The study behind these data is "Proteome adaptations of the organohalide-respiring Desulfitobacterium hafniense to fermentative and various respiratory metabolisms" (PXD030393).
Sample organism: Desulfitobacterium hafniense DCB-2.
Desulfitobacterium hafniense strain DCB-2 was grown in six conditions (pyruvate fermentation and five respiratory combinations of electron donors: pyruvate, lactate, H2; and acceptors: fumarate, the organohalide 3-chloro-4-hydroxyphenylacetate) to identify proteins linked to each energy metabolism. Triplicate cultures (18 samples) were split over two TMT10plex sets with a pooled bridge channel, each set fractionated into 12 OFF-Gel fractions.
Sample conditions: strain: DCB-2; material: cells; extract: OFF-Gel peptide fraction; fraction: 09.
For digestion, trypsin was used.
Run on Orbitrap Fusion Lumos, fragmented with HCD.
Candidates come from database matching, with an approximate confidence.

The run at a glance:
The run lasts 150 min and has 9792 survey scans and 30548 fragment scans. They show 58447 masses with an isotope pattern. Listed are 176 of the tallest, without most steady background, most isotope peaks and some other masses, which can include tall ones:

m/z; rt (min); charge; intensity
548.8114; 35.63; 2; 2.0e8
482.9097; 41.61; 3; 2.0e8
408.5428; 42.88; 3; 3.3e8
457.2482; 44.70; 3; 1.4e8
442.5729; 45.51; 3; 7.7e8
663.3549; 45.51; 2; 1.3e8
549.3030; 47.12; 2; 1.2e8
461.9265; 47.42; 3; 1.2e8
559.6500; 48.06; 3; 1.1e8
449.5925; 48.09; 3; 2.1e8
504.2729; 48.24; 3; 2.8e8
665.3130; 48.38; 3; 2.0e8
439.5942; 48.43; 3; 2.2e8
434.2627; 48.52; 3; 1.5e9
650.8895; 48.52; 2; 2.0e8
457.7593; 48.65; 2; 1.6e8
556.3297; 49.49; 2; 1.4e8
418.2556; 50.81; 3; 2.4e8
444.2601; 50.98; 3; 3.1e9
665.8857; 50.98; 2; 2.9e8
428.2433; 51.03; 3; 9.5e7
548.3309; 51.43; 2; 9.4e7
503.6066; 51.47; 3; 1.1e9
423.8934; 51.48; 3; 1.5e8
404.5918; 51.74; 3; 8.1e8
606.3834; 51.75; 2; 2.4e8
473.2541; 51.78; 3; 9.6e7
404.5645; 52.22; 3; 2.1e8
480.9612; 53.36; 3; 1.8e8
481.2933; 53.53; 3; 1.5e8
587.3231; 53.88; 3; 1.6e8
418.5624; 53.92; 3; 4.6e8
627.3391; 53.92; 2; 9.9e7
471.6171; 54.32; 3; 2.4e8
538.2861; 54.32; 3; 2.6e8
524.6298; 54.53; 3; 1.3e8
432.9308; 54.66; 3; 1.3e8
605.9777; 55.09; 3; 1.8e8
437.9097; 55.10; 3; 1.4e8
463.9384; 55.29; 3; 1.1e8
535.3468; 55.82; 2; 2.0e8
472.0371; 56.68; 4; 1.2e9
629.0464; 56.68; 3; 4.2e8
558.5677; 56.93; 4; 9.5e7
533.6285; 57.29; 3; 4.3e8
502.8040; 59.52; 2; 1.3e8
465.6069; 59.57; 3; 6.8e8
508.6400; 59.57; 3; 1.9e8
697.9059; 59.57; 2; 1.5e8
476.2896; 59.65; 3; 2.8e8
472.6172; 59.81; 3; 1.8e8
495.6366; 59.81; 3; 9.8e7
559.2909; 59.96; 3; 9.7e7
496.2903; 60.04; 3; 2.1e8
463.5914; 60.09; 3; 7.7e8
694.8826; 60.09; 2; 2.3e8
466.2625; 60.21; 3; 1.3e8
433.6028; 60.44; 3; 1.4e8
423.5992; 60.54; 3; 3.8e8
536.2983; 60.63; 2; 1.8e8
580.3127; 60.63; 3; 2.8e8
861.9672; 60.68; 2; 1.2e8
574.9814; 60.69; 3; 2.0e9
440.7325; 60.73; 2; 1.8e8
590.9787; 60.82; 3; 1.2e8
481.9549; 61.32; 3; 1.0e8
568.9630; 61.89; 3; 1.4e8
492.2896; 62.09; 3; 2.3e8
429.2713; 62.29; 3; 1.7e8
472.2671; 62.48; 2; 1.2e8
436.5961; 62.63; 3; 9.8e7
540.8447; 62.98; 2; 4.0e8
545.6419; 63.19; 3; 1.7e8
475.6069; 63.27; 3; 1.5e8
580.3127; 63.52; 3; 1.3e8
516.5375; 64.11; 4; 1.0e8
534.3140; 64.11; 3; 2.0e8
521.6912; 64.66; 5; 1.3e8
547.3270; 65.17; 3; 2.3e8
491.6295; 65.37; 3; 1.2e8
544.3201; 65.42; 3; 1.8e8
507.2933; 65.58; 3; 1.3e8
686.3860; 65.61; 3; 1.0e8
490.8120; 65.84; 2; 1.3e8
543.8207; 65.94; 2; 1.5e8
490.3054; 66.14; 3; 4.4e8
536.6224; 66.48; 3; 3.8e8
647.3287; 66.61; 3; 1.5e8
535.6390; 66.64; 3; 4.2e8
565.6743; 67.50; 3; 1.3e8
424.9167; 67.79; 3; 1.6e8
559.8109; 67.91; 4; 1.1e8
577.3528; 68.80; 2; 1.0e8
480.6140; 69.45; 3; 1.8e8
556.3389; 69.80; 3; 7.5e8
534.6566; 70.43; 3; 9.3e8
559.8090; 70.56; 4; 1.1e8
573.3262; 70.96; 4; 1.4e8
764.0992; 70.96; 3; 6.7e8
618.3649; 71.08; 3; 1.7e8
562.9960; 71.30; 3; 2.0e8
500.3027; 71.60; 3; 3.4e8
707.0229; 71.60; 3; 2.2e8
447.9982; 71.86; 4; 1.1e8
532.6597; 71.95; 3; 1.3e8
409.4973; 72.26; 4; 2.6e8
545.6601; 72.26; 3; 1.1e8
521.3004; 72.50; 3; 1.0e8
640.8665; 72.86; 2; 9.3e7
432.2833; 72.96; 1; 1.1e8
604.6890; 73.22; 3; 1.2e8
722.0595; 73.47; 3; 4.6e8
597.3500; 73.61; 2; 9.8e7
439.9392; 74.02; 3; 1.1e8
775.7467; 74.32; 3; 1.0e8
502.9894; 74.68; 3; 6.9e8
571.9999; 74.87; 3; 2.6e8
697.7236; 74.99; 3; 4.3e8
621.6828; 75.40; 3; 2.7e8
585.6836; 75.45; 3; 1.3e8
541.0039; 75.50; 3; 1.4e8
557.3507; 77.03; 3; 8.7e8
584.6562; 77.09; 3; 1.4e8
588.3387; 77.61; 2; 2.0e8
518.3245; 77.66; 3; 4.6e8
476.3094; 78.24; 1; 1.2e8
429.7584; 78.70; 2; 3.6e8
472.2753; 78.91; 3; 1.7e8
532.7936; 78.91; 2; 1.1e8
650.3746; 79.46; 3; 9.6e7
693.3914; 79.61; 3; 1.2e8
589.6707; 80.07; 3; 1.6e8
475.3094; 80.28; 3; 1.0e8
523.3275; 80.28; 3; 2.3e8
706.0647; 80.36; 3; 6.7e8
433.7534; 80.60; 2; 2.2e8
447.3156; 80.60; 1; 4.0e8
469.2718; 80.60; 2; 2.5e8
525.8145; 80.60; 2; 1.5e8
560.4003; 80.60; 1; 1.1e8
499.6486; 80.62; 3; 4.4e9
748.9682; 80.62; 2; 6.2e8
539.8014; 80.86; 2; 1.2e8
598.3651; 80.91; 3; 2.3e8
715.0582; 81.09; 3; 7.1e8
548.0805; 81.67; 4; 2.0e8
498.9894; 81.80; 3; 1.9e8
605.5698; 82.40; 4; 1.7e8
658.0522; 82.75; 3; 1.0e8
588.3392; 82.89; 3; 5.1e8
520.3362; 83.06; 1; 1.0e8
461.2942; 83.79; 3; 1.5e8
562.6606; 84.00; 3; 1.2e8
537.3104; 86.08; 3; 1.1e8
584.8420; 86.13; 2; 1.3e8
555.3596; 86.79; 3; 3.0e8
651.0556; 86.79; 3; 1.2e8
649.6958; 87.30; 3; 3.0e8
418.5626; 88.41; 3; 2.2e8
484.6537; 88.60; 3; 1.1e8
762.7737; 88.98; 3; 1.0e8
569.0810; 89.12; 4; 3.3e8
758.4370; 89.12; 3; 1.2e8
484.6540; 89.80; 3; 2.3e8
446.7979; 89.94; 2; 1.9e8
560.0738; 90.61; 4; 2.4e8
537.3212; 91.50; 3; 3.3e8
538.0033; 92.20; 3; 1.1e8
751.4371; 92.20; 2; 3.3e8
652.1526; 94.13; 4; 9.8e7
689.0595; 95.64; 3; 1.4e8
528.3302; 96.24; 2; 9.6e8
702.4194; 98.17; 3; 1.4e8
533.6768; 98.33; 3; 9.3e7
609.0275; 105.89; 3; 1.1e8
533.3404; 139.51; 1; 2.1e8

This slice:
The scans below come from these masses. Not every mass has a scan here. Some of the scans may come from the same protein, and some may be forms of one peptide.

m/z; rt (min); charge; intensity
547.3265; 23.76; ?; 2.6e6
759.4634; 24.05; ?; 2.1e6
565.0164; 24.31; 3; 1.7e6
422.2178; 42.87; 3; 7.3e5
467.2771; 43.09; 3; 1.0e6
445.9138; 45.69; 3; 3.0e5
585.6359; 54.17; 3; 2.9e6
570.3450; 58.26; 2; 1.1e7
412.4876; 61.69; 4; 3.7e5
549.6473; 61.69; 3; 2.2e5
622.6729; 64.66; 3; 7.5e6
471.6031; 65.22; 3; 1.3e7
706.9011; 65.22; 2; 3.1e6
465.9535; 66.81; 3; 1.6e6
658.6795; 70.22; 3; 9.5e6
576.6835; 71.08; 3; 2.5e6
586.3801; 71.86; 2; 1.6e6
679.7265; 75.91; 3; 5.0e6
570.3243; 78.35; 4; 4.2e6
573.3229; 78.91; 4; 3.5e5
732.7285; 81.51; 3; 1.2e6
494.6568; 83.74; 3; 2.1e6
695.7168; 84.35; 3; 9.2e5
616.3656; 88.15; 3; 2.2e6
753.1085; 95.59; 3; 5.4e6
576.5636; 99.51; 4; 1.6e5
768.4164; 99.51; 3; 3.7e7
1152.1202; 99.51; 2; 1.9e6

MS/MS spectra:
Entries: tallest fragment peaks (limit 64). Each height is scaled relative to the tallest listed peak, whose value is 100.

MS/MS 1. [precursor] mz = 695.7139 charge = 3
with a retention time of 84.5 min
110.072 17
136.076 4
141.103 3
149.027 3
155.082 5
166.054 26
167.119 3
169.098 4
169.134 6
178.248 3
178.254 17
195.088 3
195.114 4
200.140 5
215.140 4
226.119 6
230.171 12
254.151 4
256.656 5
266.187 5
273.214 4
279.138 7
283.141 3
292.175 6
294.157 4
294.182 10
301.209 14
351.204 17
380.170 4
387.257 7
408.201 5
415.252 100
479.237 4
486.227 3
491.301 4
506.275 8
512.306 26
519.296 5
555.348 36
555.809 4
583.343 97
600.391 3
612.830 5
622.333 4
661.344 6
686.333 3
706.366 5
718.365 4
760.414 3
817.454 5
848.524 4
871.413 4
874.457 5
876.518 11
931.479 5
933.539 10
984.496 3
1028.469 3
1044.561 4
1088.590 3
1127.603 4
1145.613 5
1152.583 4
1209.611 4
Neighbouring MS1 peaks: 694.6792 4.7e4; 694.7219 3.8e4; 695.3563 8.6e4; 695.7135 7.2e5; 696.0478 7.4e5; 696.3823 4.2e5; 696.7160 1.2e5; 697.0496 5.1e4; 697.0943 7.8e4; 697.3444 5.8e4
Putative peptide: (tmt)-ANPAPPVGPALGQHGVNIM(ox)
Confidence: almost certain, 99%
Fragment annotation:
m/z 166.054: y1
m/z 279.138: y2
m/z 686.333: y6
m/z 871.413: y8
m/z 984.496: y9
m/z 1152.583: y11
m/z 1209.611: y12
m/z 301.209: b1
m/z 415.252: b2
m/z 512.306: b3
m/z 583.343: b4
m/z 876.518: b7
m/z 933.539: b8
m/z 215.140: y2-64
m/z 622.333: y6-64
m/z 1088.590: y11-64
m/z 1145.613: y12-64
m/z 273.214: a1
m/z 387.257: a2
m/z 555.348: a4
m/z 848.524: a7
m/z 141.103: PA-28 internal
m/z 155.082: GP internal
m/z 167.119: PP-28 internal
m/z 169.098: PA internal
m/z 195.088: HG internal
m/z 195.114: PP internal
m/z 226.119: GPA internal
m/z 254.151: PVG internal
m/z 283.141: NPA internal
m/z 294.157: HGV internal
m/z 294.182: PPV internal
m/z 351.204: PPVG internal
m/z 380.170: GQHG internal
m/z 408.201: HGVN internal
m/z 519.296: PAPPVG internal
m/z 110.072: H immonium
m/z 230.171: cleaved tag

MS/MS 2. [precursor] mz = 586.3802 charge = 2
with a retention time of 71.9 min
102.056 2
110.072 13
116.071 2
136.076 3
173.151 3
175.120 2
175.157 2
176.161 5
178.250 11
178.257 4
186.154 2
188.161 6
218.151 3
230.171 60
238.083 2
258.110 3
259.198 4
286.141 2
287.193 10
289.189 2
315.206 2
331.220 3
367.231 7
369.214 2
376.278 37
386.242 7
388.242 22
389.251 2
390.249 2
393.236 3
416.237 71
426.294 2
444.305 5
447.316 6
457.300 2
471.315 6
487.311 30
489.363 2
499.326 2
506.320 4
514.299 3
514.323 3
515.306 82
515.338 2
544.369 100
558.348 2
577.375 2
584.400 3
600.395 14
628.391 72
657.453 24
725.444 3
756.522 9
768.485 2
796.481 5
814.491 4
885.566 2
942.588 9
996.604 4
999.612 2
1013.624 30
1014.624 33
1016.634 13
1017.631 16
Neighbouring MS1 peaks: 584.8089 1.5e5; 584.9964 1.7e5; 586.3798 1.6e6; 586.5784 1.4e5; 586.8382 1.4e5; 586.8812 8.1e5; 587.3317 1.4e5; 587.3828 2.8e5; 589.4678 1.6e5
Putative peptide: (tmt)-GEVLPAK(tmt)
Confidence: almost certain, 99%
Fragment annotation:
m/z 376.278: y1
m/z 447.316: y2
m/z 544.369: y3
m/z 657.453: y4
m/z 756.522: y5
m/z 885.566: y6
m/z 287.193: b1
m/z 416.237: b2
m/z 515.306: b3
m/z 628.391: b4
m/z 725.444: b5
m/z 796.481: b6
m/z 259.198: a1
m/z 388.242: a2
m/z 487.311: a3
m/z 600.395: a4
m/z 768.485: a6
m/z 577.375: precursor-18^2
m/z 102.056: E immonium
m/z 230.171: cleaved tag

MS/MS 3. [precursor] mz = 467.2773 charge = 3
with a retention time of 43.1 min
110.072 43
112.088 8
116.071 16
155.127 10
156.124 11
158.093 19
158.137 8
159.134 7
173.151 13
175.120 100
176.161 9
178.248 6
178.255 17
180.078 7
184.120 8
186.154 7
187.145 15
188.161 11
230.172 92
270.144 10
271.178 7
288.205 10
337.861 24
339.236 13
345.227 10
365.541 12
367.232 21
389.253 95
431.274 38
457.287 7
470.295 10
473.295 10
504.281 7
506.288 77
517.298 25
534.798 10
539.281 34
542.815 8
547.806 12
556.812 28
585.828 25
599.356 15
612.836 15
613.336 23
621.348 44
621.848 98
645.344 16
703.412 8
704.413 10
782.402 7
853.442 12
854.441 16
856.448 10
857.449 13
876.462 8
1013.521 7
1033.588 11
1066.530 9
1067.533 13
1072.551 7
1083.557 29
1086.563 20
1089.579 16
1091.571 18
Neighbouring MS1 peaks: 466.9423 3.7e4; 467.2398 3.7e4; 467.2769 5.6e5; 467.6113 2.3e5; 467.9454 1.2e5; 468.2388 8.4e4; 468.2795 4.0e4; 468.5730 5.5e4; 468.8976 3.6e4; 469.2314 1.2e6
Putative peptide: (tmt)-HGDK(tmt)DTLR
Confidence: almost certain, 99%
Fragment annotation:
m/z 175.120: y1
m/z 288.205: y2
m/z 389.253: y3
m/z 504.281: y4
m/z 431.274: y5^2
m/z 1033.588: y7
m/z 517.298: y7^2
m/z 367.232: b1
m/z 184.120: b1^2
m/z 539.281: b3
m/z 270.144: b3^2
m/z 506.288: b5^2
m/z 556.812: b6^2
m/z 158.093: y1-17
m/z 271.178: y2-17
m/z 547.806: b6-18^2
m/z 339.236: a1
m/z 473.295: DK(tmt) internal
m/z 645.344: GDK(tmt)D internal
m/z 110.072: H immonium
m/z 112.088: R-17 immonium
m/z 230.172: cleaved tag

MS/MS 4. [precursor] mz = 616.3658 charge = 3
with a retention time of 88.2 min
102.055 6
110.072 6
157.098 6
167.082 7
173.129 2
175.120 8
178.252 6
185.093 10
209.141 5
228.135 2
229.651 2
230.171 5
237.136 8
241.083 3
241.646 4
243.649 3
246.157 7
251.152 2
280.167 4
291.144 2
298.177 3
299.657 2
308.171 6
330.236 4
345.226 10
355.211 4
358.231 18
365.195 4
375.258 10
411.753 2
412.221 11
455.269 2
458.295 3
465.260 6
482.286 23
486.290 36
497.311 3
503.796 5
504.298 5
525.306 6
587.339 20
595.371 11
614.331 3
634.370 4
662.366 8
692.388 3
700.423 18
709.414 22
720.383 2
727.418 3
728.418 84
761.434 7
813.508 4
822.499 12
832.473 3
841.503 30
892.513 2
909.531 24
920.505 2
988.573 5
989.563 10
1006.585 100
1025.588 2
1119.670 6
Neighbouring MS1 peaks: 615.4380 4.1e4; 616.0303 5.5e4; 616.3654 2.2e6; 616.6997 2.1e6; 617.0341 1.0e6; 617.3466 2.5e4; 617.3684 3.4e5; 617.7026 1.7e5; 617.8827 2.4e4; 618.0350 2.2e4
Putative peptide: (tmt)-QQEIIPSLNIHVAR
Confidence: almost certain, 99%
Fragment annotation:
m/z 175.120: y1
m/z 246.157: y2
m/z 345.226: y3
m/z 482.286: y4
m/z 241.646: y4^2
m/z 595.371: y5
m/z 709.414: y6
m/z 355.211: y6^2
m/z 822.499: y7
m/z 411.753: y7^2
m/z 909.531: y8
m/z 455.269: y8^2
m/z 1006.585: y9
m/z 503.796: y9^2
m/z 1119.670: y10
m/z 358.231: b1
m/z 486.290: b2
m/z 728.418: b4
m/z 841.503: b5
m/z 1025.588: b7
m/z 465.260: y4-17
m/z 692.388: y6-17
m/z 988.573: y9-18
m/z 989.563: y9-17
m/z 330.236: a1
m/z 458.295: a2
m/z 587.339: a3
m/z 700.423: a4
m/z 813.508: a5
m/z 157.098: PS-28 internal
m/z 167.082: PS-18 internal
m/z 185.093: PS internal
m/z 209.141: HV-28 internal
m/z 228.135: LN internal
m/z 237.136: HV internal
m/z 251.152: IH internal
m/z 280.167: IPS-18 internal
m/z 298.177: IPS internal
m/z 308.171: HVA internal
m/z 365.195: NIH internal
m/z 412.221: PSLN internal
m/z 525.306: PSLNI internal
m/z 662.366: PSLNIH internal
m/z 102.055: E immonium
m/z 110.072: H immonium
m/z 230.171: cleaved tag
m/z 504.298: y9^2 iso1

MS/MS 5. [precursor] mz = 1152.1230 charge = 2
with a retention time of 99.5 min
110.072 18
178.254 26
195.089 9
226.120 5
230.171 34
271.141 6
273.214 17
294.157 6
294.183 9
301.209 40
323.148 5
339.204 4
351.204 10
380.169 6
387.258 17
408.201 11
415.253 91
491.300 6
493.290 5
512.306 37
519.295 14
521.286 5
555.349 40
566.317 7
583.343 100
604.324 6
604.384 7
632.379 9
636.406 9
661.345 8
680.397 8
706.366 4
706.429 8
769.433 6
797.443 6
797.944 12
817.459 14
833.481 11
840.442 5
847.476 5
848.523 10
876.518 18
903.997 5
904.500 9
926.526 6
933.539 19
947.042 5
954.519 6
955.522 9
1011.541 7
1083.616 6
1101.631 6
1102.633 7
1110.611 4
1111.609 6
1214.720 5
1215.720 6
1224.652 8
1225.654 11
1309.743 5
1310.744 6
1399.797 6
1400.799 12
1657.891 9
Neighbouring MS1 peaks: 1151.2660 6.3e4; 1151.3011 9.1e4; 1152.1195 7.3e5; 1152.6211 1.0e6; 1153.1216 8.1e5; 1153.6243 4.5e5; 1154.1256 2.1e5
Compared with scan 1, this peptide measures about 218.11 Da heavier. The peaks in common include scan 1's b1, b2, b3, b4, b7 and b8.
Putative peptide: (tmt)-ANPAPPVGPALGQHGVNIM(ox)AF
Confidence: almost certain, 99%
Fragment annotation:
m/z 301.209: b1
m/z 415.253: b2
m/z 512.306: b3
m/z 583.343: b4
m/z 680.397: b5
m/z 876.518: b7
m/z 933.539: b8
m/z 1101.631: b10
m/z 1214.720: b11
m/z 1399.797: b13
m/z 797.443: b15^2
m/z 903.997: b17^2
m/z 840.442: y8-64
m/z 566.317: b4-17
m/z 1083.616: b10-18
m/z 273.214: a1
m/z 387.258: a2
m/z 555.349: a4
m/z 848.523: a7
m/z 195.089: HG internal
m/z 226.120: GPA internal
m/z 271.141: GVN internal
m/z 294.157: HGV internal
m/z 294.183: PPV internal
m/z 323.148: GQH internal
m/z 339.204: GPAL internal
m/z 351.204: PPVG internal
m/z 380.169: GQHG internal
m/z 408.201: HGVN internal
m/z 519.295: PAPPVG internal
m/z 604.324: PALGQH internal
m/z 110.072: H immonium
m/z 230.171: cleaved tag
m/z 904.500: b17^2 iso1
m/z 1102.633: b10 iso1
m/z 1215.720: b11 iso1

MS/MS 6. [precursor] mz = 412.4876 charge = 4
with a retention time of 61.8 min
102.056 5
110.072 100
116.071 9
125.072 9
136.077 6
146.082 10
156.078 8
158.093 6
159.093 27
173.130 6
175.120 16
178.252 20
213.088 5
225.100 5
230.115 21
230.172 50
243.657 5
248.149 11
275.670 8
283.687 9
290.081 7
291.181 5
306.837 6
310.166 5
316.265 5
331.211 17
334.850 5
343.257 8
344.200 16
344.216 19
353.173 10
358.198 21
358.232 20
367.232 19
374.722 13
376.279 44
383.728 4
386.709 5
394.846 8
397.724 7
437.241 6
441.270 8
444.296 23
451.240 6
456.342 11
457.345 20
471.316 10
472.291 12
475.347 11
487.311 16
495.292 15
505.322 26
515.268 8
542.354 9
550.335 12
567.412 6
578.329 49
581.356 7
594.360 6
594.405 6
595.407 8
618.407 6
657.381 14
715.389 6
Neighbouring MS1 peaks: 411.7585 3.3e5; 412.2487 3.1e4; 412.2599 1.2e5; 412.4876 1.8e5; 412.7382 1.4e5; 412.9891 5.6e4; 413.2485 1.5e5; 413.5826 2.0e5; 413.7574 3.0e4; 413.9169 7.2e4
Putative peptide: (tmt)-NPHHWQLEK(tmt)
Confidence: almost certain, 99%
Fragment annotation:
m/z 376.279: y1
m/z 505.322: y2
m/z 618.407: y3
m/z 344.216: b1
m/z 441.270: b2
m/z 578.329: b3
m/z 715.389: b4
m/z 358.198: b4^2
m/z 451.240: b5^2
m/z 515.268: b6^2
m/z 487.311: y2-18
m/z 550.335: a3
m/z 102.056: E immonium
m/z 110.072: H immonium
m/z 159.093: W immonium
m/z 230.172: cleaved tag

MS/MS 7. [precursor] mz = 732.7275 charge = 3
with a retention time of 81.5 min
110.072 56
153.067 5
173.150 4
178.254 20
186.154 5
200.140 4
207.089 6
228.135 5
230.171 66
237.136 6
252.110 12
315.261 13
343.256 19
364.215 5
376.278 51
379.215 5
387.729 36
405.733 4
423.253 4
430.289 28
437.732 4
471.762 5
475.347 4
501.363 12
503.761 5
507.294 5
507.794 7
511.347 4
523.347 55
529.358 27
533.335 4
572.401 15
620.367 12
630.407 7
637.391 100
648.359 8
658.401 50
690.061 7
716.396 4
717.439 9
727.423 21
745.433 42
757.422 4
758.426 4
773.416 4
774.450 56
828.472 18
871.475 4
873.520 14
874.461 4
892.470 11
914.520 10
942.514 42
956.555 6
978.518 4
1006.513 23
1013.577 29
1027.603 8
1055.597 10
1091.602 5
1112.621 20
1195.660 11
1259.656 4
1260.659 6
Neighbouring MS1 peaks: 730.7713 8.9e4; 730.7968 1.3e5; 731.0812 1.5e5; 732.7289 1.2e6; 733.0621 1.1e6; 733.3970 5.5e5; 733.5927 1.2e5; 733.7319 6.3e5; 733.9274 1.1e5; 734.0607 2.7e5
Putative peptide: (tmt)-LSVESM(ox)NIGM(ox)VHNFK(tmt)
Confidence: almost certain, 99%
Fragment annotation:
m/z 376.278: y1
m/z 523.347: y2
m/z 637.391: y3
m/z 774.450: y4
m/z 387.729: y4^2
m/z 873.520: y5
m/z 343.256: b1
m/z 430.289: b2
m/z 529.358: b3
m/z 658.401: b4
m/z 745.433: b5
m/z 892.470: b6
m/z 1006.513: b7
m/z 620.367: y3-17
m/z 757.422: y4-17
m/z 379.215: y4-17^2
m/z 956.555: y6-64
m/z 1013.577: y7-64
m/z 511.347: b3-18
m/z 727.423: b5-18
m/z 828.472: b6-64
m/z 874.461: b6-18
m/z 942.514: b7-64
m/z 1055.597: b8-64
m/z 1112.621: b9-64
m/z 1259.656: b10-64
m/z 315.261: a1
m/z 501.363: a3
m/z 630.407: a4
m/z 717.439: a5
m/z 978.518: a7
m/z 200.140: NI-28 internal
m/z 228.135: NI internal
m/z 237.136: VH internal
m/z 252.110: HN internal
m/z 110.072: H immonium
m/z 230.171: cleaved tag

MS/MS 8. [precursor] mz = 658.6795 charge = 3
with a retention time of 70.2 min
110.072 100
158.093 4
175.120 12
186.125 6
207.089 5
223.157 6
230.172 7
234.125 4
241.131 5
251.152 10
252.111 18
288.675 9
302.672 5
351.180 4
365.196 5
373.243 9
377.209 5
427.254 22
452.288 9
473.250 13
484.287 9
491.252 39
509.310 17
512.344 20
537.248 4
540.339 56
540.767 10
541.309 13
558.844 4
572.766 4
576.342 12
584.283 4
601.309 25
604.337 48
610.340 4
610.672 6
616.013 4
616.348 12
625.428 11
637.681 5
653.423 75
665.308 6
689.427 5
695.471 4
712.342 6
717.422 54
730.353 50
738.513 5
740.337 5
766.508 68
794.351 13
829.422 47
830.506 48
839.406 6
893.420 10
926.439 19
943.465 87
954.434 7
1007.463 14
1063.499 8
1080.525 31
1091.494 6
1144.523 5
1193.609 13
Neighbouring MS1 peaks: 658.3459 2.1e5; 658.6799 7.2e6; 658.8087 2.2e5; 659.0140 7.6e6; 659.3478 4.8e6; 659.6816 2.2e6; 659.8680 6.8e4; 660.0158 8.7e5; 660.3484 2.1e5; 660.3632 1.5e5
Putative peptide: (tmt)-M(ox)NLILHNVEQSQM(ox)R
Confidence: almost certain, 99%
Fragment annotation:
m/z 175.120: y1
m/z 537.248: y4
m/z 665.308: y5
m/z 794.351: y6
m/z 893.420: y7
m/z 1007.463: y8
m/z 1144.523: y9
m/z 572.766: y9^2
m/z 377.209: b1
m/z 491.252: b2
m/z 604.337: b3
m/z 717.422: b4
m/z 830.506: b5
m/z 484.287: b6^2
m/z 541.309: b7^2
m/z 158.093: y1-17
m/z 473.250: y4-64
m/z 601.309: y5-64
m/z 730.353: y6-64
m/z 829.422: y7-64
m/z 943.465: y8-64
m/z 1080.525: y9-64
m/z 540.767: y9-64^2
m/z 1193.609: y10-64
m/z 427.254: b2-64
m/z 540.339: b3-64
m/z 653.423: b4-64
m/z 766.508: b5-64
m/z 576.342: a3
m/z 689.427: a4
m/z 351.180: HNV internal
m/z 365.196: LHN internal
m/z 110.072: H immonium
m/z 230.172: cleaved tag

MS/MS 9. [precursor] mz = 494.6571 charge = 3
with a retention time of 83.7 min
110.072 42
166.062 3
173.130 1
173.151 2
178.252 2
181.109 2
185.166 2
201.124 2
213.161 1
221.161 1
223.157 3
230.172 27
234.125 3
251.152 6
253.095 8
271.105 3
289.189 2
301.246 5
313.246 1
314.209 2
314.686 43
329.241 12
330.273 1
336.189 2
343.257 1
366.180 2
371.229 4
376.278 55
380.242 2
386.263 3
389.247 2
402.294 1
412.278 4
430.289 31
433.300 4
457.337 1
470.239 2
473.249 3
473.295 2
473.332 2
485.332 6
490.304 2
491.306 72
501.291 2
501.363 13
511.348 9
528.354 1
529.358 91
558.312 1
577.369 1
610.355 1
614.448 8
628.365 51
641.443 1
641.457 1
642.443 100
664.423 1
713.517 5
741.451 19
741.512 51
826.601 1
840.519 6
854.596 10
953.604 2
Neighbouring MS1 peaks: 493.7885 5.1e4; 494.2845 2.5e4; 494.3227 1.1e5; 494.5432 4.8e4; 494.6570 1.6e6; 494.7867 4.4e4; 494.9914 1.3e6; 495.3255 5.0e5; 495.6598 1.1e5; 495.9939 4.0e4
Putative peptide: (tmt)-VTVIVLHDK(tmt)
Confidence: almost certain, 99%
Fragment annotation:
m/z 376.278: y1
m/z 491.306: y2
m/z 628.365: y3
m/z 314.686: y3^2
m/z 741.451: y4
m/z 371.229: y4^2
m/z 840.519: y5
m/z 953.604: y6
m/z 577.369: y8^2
m/z 329.241: b1
m/z 430.289: b2
m/z 529.358: b3
m/z 642.443: b4
m/z 741.512: b5
m/z 854.596: b6
m/z 473.295: y2-18
m/z 610.355: y3-18
m/z 412.278: b2-18
m/z 511.348: b3-18
m/z 301.246: a1
m/z 402.294: a2
m/z 501.363: a3
m/z 614.448: a4
m/z 713.517: a5
m/z 826.601: a6
m/z 173.130: TV-28 internal
m/z 185.166: VI-28 internal
m/z 201.124: TV internal
m/z 213.161: VI internal
m/z 223.157: LH-28 internal
m/z 251.152: LH internal
m/z 253.095: HD internal
m/z 314.209: TVI internal
m/z 366.180: LHD internal
m/z 110.072: H immonium
m/z 230.172: cleaved tag

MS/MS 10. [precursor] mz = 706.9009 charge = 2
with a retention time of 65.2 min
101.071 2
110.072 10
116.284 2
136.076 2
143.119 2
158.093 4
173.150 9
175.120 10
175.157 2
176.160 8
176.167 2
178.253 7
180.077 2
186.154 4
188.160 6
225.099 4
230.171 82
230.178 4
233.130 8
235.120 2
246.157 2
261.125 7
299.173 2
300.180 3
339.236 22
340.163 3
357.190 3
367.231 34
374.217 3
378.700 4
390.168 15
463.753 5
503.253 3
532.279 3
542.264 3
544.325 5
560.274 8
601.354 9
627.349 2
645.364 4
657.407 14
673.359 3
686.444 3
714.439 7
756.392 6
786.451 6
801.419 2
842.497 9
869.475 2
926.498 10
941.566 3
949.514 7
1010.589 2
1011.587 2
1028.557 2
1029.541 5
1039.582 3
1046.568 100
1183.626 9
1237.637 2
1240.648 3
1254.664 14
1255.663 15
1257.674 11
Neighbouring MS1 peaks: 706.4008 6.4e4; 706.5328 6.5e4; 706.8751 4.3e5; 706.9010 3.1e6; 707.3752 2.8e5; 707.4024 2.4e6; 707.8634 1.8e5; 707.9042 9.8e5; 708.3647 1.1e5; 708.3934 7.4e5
Putative peptide: (tmt)-HPYELGIQAR
Confidence: almost certain, 99%
Fragment annotation:
m/z 175.120: y1
m/z 246.157: y2
m/z 374.217: y3
m/z 544.325: y5
m/z 657.407: y6
m/z 786.451: y7
m/z 949.514: y8
m/z 1046.568: y9
m/z 367.231: b1
m/z 627.349: b3
m/z 756.392: b4
m/z 869.475: b5
m/z 926.498: b6
m/z 463.753: b6^2
m/z 1039.582: b7
m/z 158.093: y1-17
m/z 357.190: y3-17
m/z 1028.557: y9-18
m/z 1029.541: y9-17
m/z 339.236: a1
m/z 1011.587: a7
m/z 233.130: PY-28 internal
m/z 261.125: PY internal
m/z 299.173: GIQ internal
m/z 390.168: PYE internal
m/z 503.253: PYEL internal
m/z 560.274: PYELG internal
m/z 673.359: PYELGI internal
m/z 101.071: Q immonium
m/z 110.072: H immonium
m/z 136.076: Y immonium
m/z 230.171: cleaved tag

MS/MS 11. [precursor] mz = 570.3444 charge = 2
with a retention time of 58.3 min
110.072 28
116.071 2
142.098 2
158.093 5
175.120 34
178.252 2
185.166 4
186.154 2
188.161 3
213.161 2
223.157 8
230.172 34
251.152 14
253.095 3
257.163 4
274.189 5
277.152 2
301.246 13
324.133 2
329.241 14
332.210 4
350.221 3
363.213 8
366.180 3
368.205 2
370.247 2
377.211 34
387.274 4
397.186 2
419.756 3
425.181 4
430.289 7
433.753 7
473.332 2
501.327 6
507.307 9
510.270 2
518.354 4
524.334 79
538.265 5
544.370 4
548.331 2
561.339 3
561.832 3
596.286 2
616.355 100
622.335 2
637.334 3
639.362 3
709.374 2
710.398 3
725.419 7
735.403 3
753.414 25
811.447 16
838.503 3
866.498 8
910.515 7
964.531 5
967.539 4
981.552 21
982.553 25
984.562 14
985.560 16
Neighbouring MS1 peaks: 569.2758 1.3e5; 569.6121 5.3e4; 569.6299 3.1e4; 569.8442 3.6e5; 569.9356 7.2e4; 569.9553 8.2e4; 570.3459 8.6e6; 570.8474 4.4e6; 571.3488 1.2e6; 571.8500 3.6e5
Putative peptide: (tmt)-VTADHLVR
Confidence: almost certain, 99%
Fragment annotation:
m/z 175.120: y1
m/z 274.189: y2
m/z 387.274: y3
m/z 524.334: y4
m/z 639.362: y5
m/z 710.398: y6
m/z 811.447: y7
m/z 329.241: b1
m/z 430.289: b2
m/z 501.327: b3
m/z 616.355: b4
m/z 753.414: b5
m/z 377.211: b5^2
m/z 866.498: b6
m/z 433.753: b6^2
m/z 158.093: y1-17
m/z 257.163: y2-17
m/z 370.247: y3-17
m/z 507.307: y4-17
m/z 622.335: y5-17
m/z 735.403: b5-18
m/z 368.205: b5-18^2
m/z 301.246: a1
m/z 473.332: a3
m/z 725.419: a5
m/z 838.503: a6
m/z 561.339: precursor-18^2
m/z 561.832: precursor-17^2
m/z 185.166: LV-28 internal
m/z 213.161: LV internal
m/z 223.157: HL-28 internal
m/z 251.152: HL internal
m/z 253.095: DH internal
m/z 324.133: ADH internal
m/z 350.221: HLV internal
m/z 366.180: DHL internal
m/z 425.181: TADH internal
m/z 110.072: H immonium
m/z 230.172: cleaved tag

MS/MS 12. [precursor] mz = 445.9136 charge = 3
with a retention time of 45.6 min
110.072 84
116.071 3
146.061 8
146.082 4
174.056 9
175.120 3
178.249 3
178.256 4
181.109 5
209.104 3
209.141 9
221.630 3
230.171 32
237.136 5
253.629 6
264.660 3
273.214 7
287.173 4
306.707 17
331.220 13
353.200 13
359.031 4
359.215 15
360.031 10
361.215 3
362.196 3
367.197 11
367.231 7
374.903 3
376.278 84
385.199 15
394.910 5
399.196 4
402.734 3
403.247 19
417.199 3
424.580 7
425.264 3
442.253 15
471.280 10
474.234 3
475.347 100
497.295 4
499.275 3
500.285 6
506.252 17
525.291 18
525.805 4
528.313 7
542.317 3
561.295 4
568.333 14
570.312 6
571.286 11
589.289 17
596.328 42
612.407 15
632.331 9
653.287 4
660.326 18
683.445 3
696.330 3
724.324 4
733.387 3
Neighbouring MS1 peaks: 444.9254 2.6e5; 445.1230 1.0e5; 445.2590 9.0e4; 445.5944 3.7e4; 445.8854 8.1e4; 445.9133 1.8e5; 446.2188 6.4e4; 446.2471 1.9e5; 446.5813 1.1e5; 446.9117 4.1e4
Putative peptide: (tmt)-EM(ox)M(ox)AHVK(tmt)
Confidence: almost certain, 99%
Fragment annotation:
m/z 376.278: y1
m/z 475.347: y2
m/z 612.407: y3
m/z 306.707: y3^2
m/z 683.445: y4
m/z 359.215: b1
m/z 506.252: b2
m/z 653.287: b3
m/z 724.324: b4
m/z 442.253: b2-64
m/z 589.289: b3-64
m/z 660.326: b4-64
m/z 331.220: a1
m/z 696.330: a4
m/z 424.580: precursor-64^3
m/z 181.109: AH-28 internal
m/z 209.104: AH internal
m/z 209.141: HV-28 internal
m/z 237.136: HV internal
m/z 110.072: H immonium
m/z 230.171: cleaved tag

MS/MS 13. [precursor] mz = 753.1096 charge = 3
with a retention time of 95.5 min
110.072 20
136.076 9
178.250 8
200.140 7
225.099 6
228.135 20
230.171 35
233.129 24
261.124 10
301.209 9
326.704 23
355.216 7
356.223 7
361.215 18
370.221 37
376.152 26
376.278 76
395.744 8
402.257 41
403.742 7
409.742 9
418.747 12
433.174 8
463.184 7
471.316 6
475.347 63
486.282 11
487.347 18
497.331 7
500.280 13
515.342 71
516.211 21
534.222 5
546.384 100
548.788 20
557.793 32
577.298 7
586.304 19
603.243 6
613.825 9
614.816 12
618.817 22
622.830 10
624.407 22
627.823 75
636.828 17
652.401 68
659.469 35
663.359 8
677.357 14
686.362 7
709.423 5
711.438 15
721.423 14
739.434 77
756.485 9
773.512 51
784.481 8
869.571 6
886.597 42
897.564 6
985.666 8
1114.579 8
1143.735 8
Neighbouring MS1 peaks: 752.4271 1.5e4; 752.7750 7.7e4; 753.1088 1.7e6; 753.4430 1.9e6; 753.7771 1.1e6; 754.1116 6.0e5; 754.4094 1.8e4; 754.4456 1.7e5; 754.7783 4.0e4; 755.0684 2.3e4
Putative peptide: (tmt)-ATIHSPYDGTVLNLAVK(tmt)
Confidence: almost certain, 99%
Fragment annotation:
m/z 376.278: y1
m/z 475.347: y2
m/z 546.384: y3
m/z 659.469: y4
m/z 773.512: y5
m/z 886.597: y6
m/z 985.666: y7
m/z 1143.735: y9
m/z 301.209: b1
m/z 402.257: b2
m/z 515.342: b3
m/z 652.401: b4
m/z 326.704: b4^2
m/z 739.434: b5
m/z 370.221: b5^2
m/z 418.747: b6^2
m/z 500.280: b7^2
m/z 1114.579: b8
m/z 557.793: b8^2
m/z 586.304: b9^2
m/z 636.828: b10^2
m/z 686.362: b11^2
m/z 756.485: y5-17
m/z 869.571: y6-17
m/z 497.331: b3-18
m/z 721.423: b5-18
m/z 361.215: b5-18^2
m/z 409.742: b6-18^2
m/z 548.788: b8-18^2
m/z 577.298: b9-18^2
m/z 627.823: b10-18^2
m/z 677.357: b11-18^2
m/z 487.347: a3
m/z 624.407: a4
m/z 711.438: a5
m/z 200.140: LN-28 internal
m/z 225.099: HS internal
m/z 228.135: LN internal
m/z 233.129: PY-28 internal
m/z 261.124: PY internal
m/z 376.152: PYD internal
m/z 433.174: PYDG internal
m/z 463.184: SPYD internal
m/z 534.222: PYDGT internal
m/z 110.072: H immonium
m/z 136.076: Y immonium
m/z 230.171: cleaved tag

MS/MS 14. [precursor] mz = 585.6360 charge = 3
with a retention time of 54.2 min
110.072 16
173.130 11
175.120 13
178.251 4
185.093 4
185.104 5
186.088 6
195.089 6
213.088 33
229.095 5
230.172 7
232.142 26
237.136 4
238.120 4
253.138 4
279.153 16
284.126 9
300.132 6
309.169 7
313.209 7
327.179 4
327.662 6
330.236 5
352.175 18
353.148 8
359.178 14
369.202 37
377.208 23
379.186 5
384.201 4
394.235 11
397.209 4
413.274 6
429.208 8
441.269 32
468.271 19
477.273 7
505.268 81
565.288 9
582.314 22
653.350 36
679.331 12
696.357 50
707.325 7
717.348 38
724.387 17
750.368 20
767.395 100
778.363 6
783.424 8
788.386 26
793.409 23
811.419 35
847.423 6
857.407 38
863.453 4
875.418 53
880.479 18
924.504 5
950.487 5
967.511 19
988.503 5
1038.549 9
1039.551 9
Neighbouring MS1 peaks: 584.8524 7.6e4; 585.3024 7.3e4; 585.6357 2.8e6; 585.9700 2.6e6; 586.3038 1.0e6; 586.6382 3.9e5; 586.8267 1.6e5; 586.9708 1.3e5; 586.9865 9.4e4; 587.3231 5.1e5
Putative peptide: (tmt)-M(ox)QPDASIANNVHGR
Confidence: almost certain, 99%
Fragment annotation:
m/z 175.120: y1
m/z 232.142: y2
m/z 369.202: y3
m/z 185.104: y3^2
m/z 468.271: y4
m/z 582.314: y5
m/z 696.357: y6
m/z 767.395: y7
m/z 384.201: y7^2
m/z 880.479: y8
m/z 967.511: y9
m/z 1038.549: y10
m/z 377.208: b1
m/z 505.268: b2
m/z 717.348: b4
m/z 788.386: b5
m/z 875.418: b6
m/z 988.503: b7
m/z 352.175: y3-17
m/z 565.288: y5-17
m/z 679.331: y6-17
m/z 750.368: y7-17
m/z 863.453: y8-17
m/z 950.487: y9-17
m/z 441.269: b2-64
m/z 653.350: b4-64
m/z 724.387: b5-64
m/z 811.419: b6-64
m/z 857.407: b6-18
m/z 924.504: b7-64
m/z 477.273: a2
m/z 847.423: a6
m/z 185.093: PD-28 internal
m/z 186.088: AN internal
m/z 195.089: HG internal
m/z 213.088: PD internal
m/z 229.095: NN internal
m/z 237.136: VH internal
m/z 284.126: PDA internal
m/z 300.132: ANN internal
m/z 110.072: H immonium
m/z 230.172: cleaved tag
m/z 1039.551: y10 iso1

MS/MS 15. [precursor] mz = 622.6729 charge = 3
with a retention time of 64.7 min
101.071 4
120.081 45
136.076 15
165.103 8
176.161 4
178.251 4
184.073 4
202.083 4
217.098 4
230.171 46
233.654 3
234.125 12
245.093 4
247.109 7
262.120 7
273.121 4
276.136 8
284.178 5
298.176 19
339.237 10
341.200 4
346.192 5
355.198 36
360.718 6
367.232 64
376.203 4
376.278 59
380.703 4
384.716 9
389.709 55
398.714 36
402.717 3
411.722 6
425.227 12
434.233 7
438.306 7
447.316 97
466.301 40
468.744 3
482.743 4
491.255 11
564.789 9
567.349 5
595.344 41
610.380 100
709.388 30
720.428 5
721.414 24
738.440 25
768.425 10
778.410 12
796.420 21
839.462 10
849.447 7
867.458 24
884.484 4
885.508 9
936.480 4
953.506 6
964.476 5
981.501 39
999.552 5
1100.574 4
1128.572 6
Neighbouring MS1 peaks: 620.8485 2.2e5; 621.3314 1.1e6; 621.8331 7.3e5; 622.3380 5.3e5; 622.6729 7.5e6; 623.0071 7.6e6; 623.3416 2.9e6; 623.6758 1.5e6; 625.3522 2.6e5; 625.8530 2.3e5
Putative peptide: (tmt)-HVENSANFQYAK(tmt)
Confidence: almost certain, 99%
Fragment annotation:
m/z 376.278: y1
m/z 447.316: y2
m/z 610.380: y3
m/z 738.440: y4
m/z 885.508: y5
m/z 999.552: y6
m/z 367.232: b1
m/z 466.301: b2
m/z 233.654: b2^2
m/z 595.344: b3
m/z 298.176: b3^2
m/z 709.388: b4
m/z 355.198: b4^2
m/z 796.420: b5
m/z 398.714: b5^2
m/z 867.458: b6
m/z 434.233: b6^2
m/z 981.501: b7
m/z 491.255: b7^2
m/z 1128.572: b8
m/z 564.789: b8^2
m/z 720.428: y4-18
m/z 721.414: y4-17
m/z 346.192: b4-18^2
m/z 778.410: b5-18
m/z 389.709: b5-18^2
m/z 849.447: b6-18
m/z 425.227: b6-18^2
m/z 964.476: b7-17
m/z 482.743: b7-17^2
m/z 339.237: a1
m/z 438.306: a2
m/z 567.349: a3
m/z 768.425: a5
m/z 839.462: a6
m/z 953.506: a7
m/z 1100.574: a8
m/z 184.073: NS-18 internal
m/z 202.083: NS internal
m/z 234.125: NF-28 internal
m/z 262.120: NF internal
m/z 273.121: NSA internal
m/z 276.136: FQ internal
m/z 101.071: Q immonium
m/z 120.081: F immonium
m/z 136.076: Y immonium
m/z 230.171: cleaved tag

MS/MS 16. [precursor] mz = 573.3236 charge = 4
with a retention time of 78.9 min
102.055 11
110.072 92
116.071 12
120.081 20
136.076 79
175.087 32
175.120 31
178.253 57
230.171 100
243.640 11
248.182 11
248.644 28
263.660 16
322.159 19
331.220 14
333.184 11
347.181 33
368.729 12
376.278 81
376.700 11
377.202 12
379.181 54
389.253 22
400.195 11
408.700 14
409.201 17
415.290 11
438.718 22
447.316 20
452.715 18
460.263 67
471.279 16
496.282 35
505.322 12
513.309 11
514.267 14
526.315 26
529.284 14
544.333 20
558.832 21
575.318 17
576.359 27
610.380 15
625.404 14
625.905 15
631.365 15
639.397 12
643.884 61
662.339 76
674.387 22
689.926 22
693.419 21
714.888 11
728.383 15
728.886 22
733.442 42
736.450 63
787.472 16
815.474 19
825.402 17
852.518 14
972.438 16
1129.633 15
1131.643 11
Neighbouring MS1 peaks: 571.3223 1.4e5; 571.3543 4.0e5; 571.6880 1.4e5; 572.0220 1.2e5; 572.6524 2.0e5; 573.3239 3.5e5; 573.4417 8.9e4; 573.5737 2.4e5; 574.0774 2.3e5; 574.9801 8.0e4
Putative peptide: (tmt)-TEW(ox)YSEGK(tmt)VPLHTLR
Confidence: highly likely, 90%
Fragment annotation:
m/z 175.120: y1
m/z 389.253: y3
m/z 526.315: y4
m/z 263.660: y4^2
m/z 639.397: y5
m/z 736.450: y6
m/z 368.729: y6^2
m/z 625.404: y9^2
m/z 689.926: y10^2
m/z 733.442: y11^2
m/z 331.220: b1
m/z 460.263: b2
m/z 662.339: b3
m/z 825.402: b4
m/z 728.383: b8^2
m/z 544.333: EGK(tmt) internal
m/z 631.365: SEGK(tmt) internal
m/z 102.055: E immonium
m/z 110.072: H immonium
m/z 136.076: Y immonium
m/z 230.171: cleaved tag
m/z 625.905: y9^2 iso1
m/z 728.886: b8^2 iso1

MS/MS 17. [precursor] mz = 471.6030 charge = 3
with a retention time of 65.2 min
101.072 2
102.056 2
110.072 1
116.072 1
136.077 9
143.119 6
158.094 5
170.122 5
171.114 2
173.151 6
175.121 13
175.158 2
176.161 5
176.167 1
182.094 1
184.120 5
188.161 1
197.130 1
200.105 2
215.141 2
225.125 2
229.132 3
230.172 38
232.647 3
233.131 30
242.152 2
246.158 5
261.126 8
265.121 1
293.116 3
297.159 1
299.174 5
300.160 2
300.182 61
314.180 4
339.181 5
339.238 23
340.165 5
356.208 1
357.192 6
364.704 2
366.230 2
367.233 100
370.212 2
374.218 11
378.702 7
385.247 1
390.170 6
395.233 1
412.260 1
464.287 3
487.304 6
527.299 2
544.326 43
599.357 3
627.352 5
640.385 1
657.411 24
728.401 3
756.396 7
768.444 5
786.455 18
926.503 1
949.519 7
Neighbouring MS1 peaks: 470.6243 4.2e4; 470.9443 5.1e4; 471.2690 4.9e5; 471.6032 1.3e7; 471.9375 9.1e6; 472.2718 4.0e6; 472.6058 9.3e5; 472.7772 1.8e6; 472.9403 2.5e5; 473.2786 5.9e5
Same neutral mass as scan 10, at another charge and at about the same time. Shared peaks include that scan's b6, y1, y2, y3, y5, y6, y7 and y8.
Putative peptide: (tmt)-HPYELGIQAR
Confidence: almost certain, 99%
Fragment annotation:
m/z 175.121: y1
m/z 246.158: y2
m/z 374.218: y3
m/z 487.304: y4
m/z 544.326: y5
m/z 657.411: y6
m/z 786.455: y7
m/z 949.519: y8
m/z 367.233: b1
m/z 184.120: b1^2
m/z 464.287: b2
m/z 232.647: b2^2
m/z 627.352: b3
m/z 314.180: b3^2
m/z 756.396: b4
m/z 378.702: b4^2
m/z 926.503: b6
m/z 158.094: y1-17
m/z 229.132: y2-17
m/z 356.208: y3-18
m/z 357.192: y3-17
m/z 527.299: y5-17
m/z 640.385: y6-17
m/z 768.444: y7-18
m/z 339.238: a1
m/z 599.357: a3
m/z 728.401: a4
m/z 143.119: LG-28 internal
m/z 171.114: LG internal
m/z 200.105: QA internal
m/z 233.131: PY-28 internal
m/z 242.152: IQ internal
m/z 261.126: PY internal
m/z 265.121: YE-28 internal
m/z 293.116: YE internal
m/z 299.174: GIQ internal
m/z 300.160: ELG internal
m/z 370.212: GIQA internal
m/z 390.170: PYE internal
m/z 412.260: LGIQ internal
m/z 101.072: Q immonium
m/z 102.056: E immonium
m/z 110.072: H immonium
m/z 136.077: Y immonium
m/z 230.172: cleaved tag

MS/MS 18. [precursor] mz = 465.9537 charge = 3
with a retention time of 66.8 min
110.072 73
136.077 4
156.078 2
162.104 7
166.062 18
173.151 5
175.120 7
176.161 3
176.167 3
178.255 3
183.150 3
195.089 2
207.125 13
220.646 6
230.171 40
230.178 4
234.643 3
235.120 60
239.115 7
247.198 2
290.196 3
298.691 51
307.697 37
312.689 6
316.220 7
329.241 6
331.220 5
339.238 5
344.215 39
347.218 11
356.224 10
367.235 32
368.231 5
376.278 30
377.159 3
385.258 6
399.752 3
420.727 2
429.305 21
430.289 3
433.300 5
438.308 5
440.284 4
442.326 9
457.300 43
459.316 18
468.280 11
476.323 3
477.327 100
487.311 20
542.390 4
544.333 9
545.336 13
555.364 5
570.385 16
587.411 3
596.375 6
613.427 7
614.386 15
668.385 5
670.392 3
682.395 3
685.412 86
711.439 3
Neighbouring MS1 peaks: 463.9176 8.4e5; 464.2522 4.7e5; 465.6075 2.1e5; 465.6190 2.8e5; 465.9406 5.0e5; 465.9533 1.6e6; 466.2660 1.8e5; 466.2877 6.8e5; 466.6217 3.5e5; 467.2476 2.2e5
Putative peptide: (tmt)-NLIDPHTK(tmt)
Confidence: almost certain, 99%
Fragment annotation:
m/z 376.278: y1
m/z 477.327: y2
m/z 614.386: y3
m/z 307.697: y3^2
m/z 711.439: y4
m/z 356.224: y4^2
m/z 344.215: b1
m/z 457.300: b2
m/z 570.385: b3
m/z 685.412: b4
m/z 459.316: y2-18
m/z 596.375: y3-18
m/z 298.691: y3-18^2
m/z 347.218: y4-18^2
m/z 668.385: b4-17
m/z 316.220: a1
m/z 429.305: a2
m/z 542.390: a3
m/z 207.125: PH-28 internal
m/z 235.120: PH internal
m/z 239.115: HT internal
m/z 110.072: H immonium
m/z 230.171: cleaved tag

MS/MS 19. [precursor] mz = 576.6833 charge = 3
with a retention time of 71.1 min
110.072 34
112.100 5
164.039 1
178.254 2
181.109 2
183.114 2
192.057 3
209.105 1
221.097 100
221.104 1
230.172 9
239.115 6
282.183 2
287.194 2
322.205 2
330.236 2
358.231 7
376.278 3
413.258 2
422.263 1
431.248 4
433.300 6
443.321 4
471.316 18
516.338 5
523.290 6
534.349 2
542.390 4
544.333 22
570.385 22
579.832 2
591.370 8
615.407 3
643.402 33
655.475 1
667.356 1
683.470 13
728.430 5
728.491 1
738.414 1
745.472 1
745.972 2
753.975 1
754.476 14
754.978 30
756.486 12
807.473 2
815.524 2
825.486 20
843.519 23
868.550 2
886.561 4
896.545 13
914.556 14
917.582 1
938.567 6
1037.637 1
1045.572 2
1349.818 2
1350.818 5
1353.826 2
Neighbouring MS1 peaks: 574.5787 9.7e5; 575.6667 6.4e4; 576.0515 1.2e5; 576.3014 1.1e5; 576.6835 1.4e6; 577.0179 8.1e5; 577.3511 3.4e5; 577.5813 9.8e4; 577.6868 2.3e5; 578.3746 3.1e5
Putative peptide: (tmt)-GTMGIVLPHGVLFR via the M+2 peak
Confidence: highly likely, 85%
Fragment annotation:
m/z 534.349: y4
m/z 591.370: y5
m/z 728.430: y6
m/z 825.486: y7
m/z 938.567: y8
m/z 1037.637: y9
m/z 287.194: b1
m/z 516.338: y4-18
m/z 110.072: H immonium
m/z 230.172: cleaved tag

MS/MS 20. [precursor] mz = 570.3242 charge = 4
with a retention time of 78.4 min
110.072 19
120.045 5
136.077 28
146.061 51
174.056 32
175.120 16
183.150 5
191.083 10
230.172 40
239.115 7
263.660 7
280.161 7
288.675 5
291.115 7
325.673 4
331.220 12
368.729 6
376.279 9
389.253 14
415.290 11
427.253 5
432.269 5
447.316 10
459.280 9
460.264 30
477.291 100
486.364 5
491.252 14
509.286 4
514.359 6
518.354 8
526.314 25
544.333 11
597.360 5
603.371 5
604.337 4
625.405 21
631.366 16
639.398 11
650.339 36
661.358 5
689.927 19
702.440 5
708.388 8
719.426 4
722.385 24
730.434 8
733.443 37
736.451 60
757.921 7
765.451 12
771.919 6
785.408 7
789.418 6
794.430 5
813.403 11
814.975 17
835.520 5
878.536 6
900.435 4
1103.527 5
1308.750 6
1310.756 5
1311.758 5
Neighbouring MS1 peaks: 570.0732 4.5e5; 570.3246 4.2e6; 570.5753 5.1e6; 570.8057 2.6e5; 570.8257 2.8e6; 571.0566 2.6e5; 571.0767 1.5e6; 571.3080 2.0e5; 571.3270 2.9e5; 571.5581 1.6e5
Against scan 16, this peptide measures about 12.00 Da lighter. Recurring here: scan 16's y4, y4^2, y5, y6, y6^2, y9^2, y10^2 and y11^2. Moved by the same mass, divided by the ion's charge: that scan's b3 to 650.339, b4 to 813.403, b8^2 to 722.385.
Putative peptide: (tmt)-TEW(kyn)YSEGK(tmt)VPLHTLR
Confidence: highly likely, 90%
Fragment annotation:
m/z 175.120: y1
m/z 389.253: y3
m/z 526.314: y4
m/z 263.660: y4^2
m/z 639.398: y5
m/z 736.451: y6
m/z 368.729: y6^2
m/z 835.520: y7
m/z 625.405: y9^2
m/z 689.927: y10^2
m/z 733.443: y11^2
m/z 814.975: y12^2
m/z 331.220: b1
m/z 460.264: b2
m/z 650.339: b3
m/z 813.403: b4
m/z 900.435: b5
m/z 722.385: b8^2
m/z 771.919: b9^2
m/z 509.286: y4-17
m/z 719.426: y6-17
m/z 432.269: a2
m/z 785.408: a4
m/z 239.115: HT internal
m/z 415.290: GK(tmt) internal
m/z 514.359: GK(tmt)V internal
m/z 544.333: EGK(tmt) internal
m/z 631.366: SEGK(tmt) internal
m/z 110.072: H immonium
m/z 136.077: Y immonium
m/z 230.172: cleaved tag

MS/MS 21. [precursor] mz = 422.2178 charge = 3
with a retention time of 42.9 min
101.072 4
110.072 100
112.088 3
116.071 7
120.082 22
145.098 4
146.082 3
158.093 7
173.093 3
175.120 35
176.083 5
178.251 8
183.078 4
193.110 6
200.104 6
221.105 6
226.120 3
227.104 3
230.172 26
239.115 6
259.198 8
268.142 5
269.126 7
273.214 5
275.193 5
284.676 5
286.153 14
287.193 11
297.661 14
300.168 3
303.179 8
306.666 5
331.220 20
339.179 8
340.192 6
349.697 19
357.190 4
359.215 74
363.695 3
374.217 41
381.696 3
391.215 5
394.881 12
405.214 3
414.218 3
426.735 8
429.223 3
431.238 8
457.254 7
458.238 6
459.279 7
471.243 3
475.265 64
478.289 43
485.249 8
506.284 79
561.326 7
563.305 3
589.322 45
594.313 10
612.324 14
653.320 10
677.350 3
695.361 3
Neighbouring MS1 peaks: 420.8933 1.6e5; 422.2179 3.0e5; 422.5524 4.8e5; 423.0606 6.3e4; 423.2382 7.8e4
Putative peptide: (tmt)-EFM(ox)HTAQR
Confidence: almost certain, 99%
Fragment annotation:
m/z 175.120: y1
m/z 303.179: y2
m/z 374.217: y3
m/z 475.265: y4
m/z 612.324: y5
m/z 306.666: y5^2
m/z 359.215: b1
m/z 506.284: b2
m/z 653.320: b3
m/z 158.093: y1-17
m/z 286.153: y2-17
m/z 357.190: y3-17
m/z 457.254: y4-18
m/z 458.238: y4-17
m/z 594.313: y5-18
m/z 297.661: y5-18^2
m/z 695.361: y6-64
m/z 589.322: b3-64
m/z 331.220: a1
m/z 478.289: a2
m/z 145.098: TA-28 internal
m/z 173.093: TA internal
m/z 200.104: AQ internal
m/z 221.105: HT-18 internal
m/z 239.115: HT internal
m/z 101.072: Q immonium
m/z 110.072: H immonium
m/z 112.088: R-17 immonium
m/z 120.082: F immonium
m/z 230.172: cleaved tag

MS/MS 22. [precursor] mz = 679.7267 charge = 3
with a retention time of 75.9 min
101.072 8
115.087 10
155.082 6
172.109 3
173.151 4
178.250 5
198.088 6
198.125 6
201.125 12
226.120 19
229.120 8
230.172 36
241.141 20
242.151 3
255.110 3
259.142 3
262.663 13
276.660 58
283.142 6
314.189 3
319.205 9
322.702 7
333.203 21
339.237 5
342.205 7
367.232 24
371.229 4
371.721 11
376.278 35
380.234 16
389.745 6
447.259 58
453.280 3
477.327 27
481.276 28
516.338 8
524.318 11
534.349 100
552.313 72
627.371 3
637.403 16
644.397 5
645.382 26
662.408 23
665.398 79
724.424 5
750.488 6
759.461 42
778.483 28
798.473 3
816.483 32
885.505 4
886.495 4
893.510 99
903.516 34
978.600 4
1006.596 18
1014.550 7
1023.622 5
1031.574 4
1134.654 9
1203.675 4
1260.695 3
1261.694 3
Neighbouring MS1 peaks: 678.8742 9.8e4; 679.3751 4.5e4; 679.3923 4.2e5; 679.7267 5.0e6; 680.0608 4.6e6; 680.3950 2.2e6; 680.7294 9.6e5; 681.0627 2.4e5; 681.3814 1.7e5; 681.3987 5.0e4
Putative peptide: (tmt)-HNALIDLQSGPQGTK(tmt)
Confidence: almost certain, 99%
Fragment annotation:
m/z 376.278: y1
m/z 477.327: y2
m/z 534.349: y3
m/z 662.408: y4
m/z 759.461: y5
m/z 380.234: y5^2
m/z 816.483: y6
m/z 903.516: y7
m/z 1031.574: y8
m/z 367.232: b1
m/z 481.276: b2
m/z 241.141: b2^2
m/z 552.313: b3
m/z 276.660: b3^2
m/z 665.398: b4
m/z 333.203: b4^2
m/z 778.483: b5
m/z 389.745: b5^2
m/z 893.510: b6
m/z 447.259: b6^2
m/z 1006.596: b7
m/z 1134.654: b8
m/z 516.338: y3-18
m/z 644.397: y4-18
m/z 645.382: y4-17
m/z 322.702: y4-18^2
m/z 371.229: y5-18^2
m/z 371.721: y5-17^2
m/z 798.473: y6-18
m/z 885.505: y7-18
m/z 886.495: y7-17
m/z 1014.550: y8-17
m/z 1203.675: b9-18
m/z 1260.695: b10-18
m/z 1261.694: b10-17
m/z 339.237: a1
m/z 453.280: a2
m/z 524.318: a3
m/z 637.403: a4
m/z 750.488: a5
m/z 978.600: a7
m/z 155.082: GP internal
m/z 198.125: PQ-28 internal
m/z 201.125: ID-28 internal
m/z 226.120: PQ internal
m/z 229.120: ID internal
m/z 242.151: LQ internal
m/z 283.142: GPQ internal
m/z 342.205: LID internal
m/z 101.072: Q immonium
m/z 230.172: cleaved tag

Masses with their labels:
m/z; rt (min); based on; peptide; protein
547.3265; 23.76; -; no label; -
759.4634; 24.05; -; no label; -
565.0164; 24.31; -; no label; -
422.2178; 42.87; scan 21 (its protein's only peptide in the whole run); (tmt)-EFM(ox)HTAQR; Putative sigma54 specific transcriptional regulator (B8G0D1) (rests on one peptide)
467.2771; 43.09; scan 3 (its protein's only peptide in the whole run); (tmt)-HGDK(tmt)DTLR; Circadian input-output histidine kinase CikA (B8FWP4) (rests on one peptide)
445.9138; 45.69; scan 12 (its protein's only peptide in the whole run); (tmt)-EM(ox)M(ox)AHVK(tmt); Flagellin (B8FTT3) (rests on one peptide)
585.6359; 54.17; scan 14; (tmt)-M(ox)QPDASIANNVHGR; Efflux transporter, RND family, MFP subunit (B8FP75)
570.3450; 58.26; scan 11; (tmt)-VTADHLVR; Ribonucleoside-diphosphate reductase (B8G0R6)
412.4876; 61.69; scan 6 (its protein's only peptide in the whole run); (tmt)-NPHHWQLEK(tmt); carA (rests on one peptide)
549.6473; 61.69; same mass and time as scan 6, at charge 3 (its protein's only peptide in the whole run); (tmt)-NPHHWQLEK(tmt); carA (rests on one peptide)
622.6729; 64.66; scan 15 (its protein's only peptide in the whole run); (tmt)-HVENSANFQYAK(tmt); Transcriptional regulator, MarR family (B8FSR4) (rests on one peptide)
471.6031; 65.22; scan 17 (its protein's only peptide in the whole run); (tmt)-HPYELGIQAR; Cob(I)alamin adenosyltransferase (B8FYV8) (rests on one peptide)
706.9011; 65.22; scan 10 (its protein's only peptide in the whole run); (tmt)-HPYELGIQAR; Cob(I)alamin adenosyltransferase (B8FYV8) (rests on one peptide)
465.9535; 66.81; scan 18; (tmt)-NLIDPHTK(tmt); Ribonucleoside-diphosphate reductase (B8G0R6)
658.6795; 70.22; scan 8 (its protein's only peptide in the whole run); (tmt)-M(ox)NLILHNVEQSQM(ox)R; site-specific DNA-methyltransferase (adenine-specific) (B8FSH9) (rests on one peptide)
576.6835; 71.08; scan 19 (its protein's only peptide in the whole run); (tmt)-GTMGIVLPHGVLFR via the M+2 peak; site-specific DNA-methyltransferase (adenine-specific) (B8FSH9) (rests on one peptide)
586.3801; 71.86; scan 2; (tmt)-GEVLPAK(tmt); rpsC
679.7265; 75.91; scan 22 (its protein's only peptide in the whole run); (tmt)-HNALIDLQSGPQGTK(tmt); histidine kinase (B8G195) (rests on one peptide)
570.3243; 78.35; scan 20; (tmt)-TEW(kyn)YSEGK(tmt)VPLHTLR; rpsC
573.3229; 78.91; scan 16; (tmt)-TEW(ox)YSEGK(tmt)VPLHTLR; rpsC
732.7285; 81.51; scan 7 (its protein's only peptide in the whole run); (tmt)-LSVESM(ox)NIGM(ox)VHNFK(tmt); cutC (rests on one peptide)
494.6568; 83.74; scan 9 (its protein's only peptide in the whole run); (tmt)-VTVIVLHDK(tmt); FAD-dependent pyridine nucleotide-disulphide oxidoreductase (B8FX37) (rests on one peptide)
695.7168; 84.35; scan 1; (tmt)-ANPAPPVGPALGQHGVNIM(ox); rplK
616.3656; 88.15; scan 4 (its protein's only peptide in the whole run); (tmt)-QQEIIPSLNIHVAR; Transcriptional regulator, TetR family (B8FWN6) (rests on one peptide)
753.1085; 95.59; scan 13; (tmt)-ATIHSPYDGTVLNLAVK(tmt); Efflux transporter, RND family, MFP subunit (B8FP75)
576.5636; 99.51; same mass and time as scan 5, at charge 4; (tmt)-ANPAPPVGPALGQHGVNIM(ox)AF; rplK
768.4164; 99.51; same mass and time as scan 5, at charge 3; (tmt)-ANPAPPVGPALGQHGVNIM(ox)AF; rplK
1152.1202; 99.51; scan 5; (tmt)-ANPAPPVGPALGQHGVNIM(ox)AF; rplK

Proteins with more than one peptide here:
- Scans 1 and 5: 2 peptides of Large ribosomal subunit protein uL11 (rplK, B8G1V0). These scans cover residues 18-38 of its 142 residues.
- Scans 2, 16 and 20: 2 peptides of Small ribosomal subunit protein uS3 (rpsC, B8G1X2). These scans cover residues 164-178 and 204-210 of its 219 residues.
- Scans 8 and 19: 2 peptides of site-specific DNA-methyltransferase (adenine-specific) (Dhaf_3954, B8FSH9). These scans cover residues 260-273 and 345-358 of its 525 residues.
- Scans 11 and 18: 2 peptides of Ribonucleoside-diphosphate reductase (Dhaf_0267, B8G0R6). These scans cover residues 226-233 and 345-352 of its 1153 residues.
- Scans 13 and 14: 2 peptides of Efflux transporter, RND family, MFP subunit (Dhaf_1550, B8FP75). These scans cover residues 1-14 and 214-230 of its 413 residues.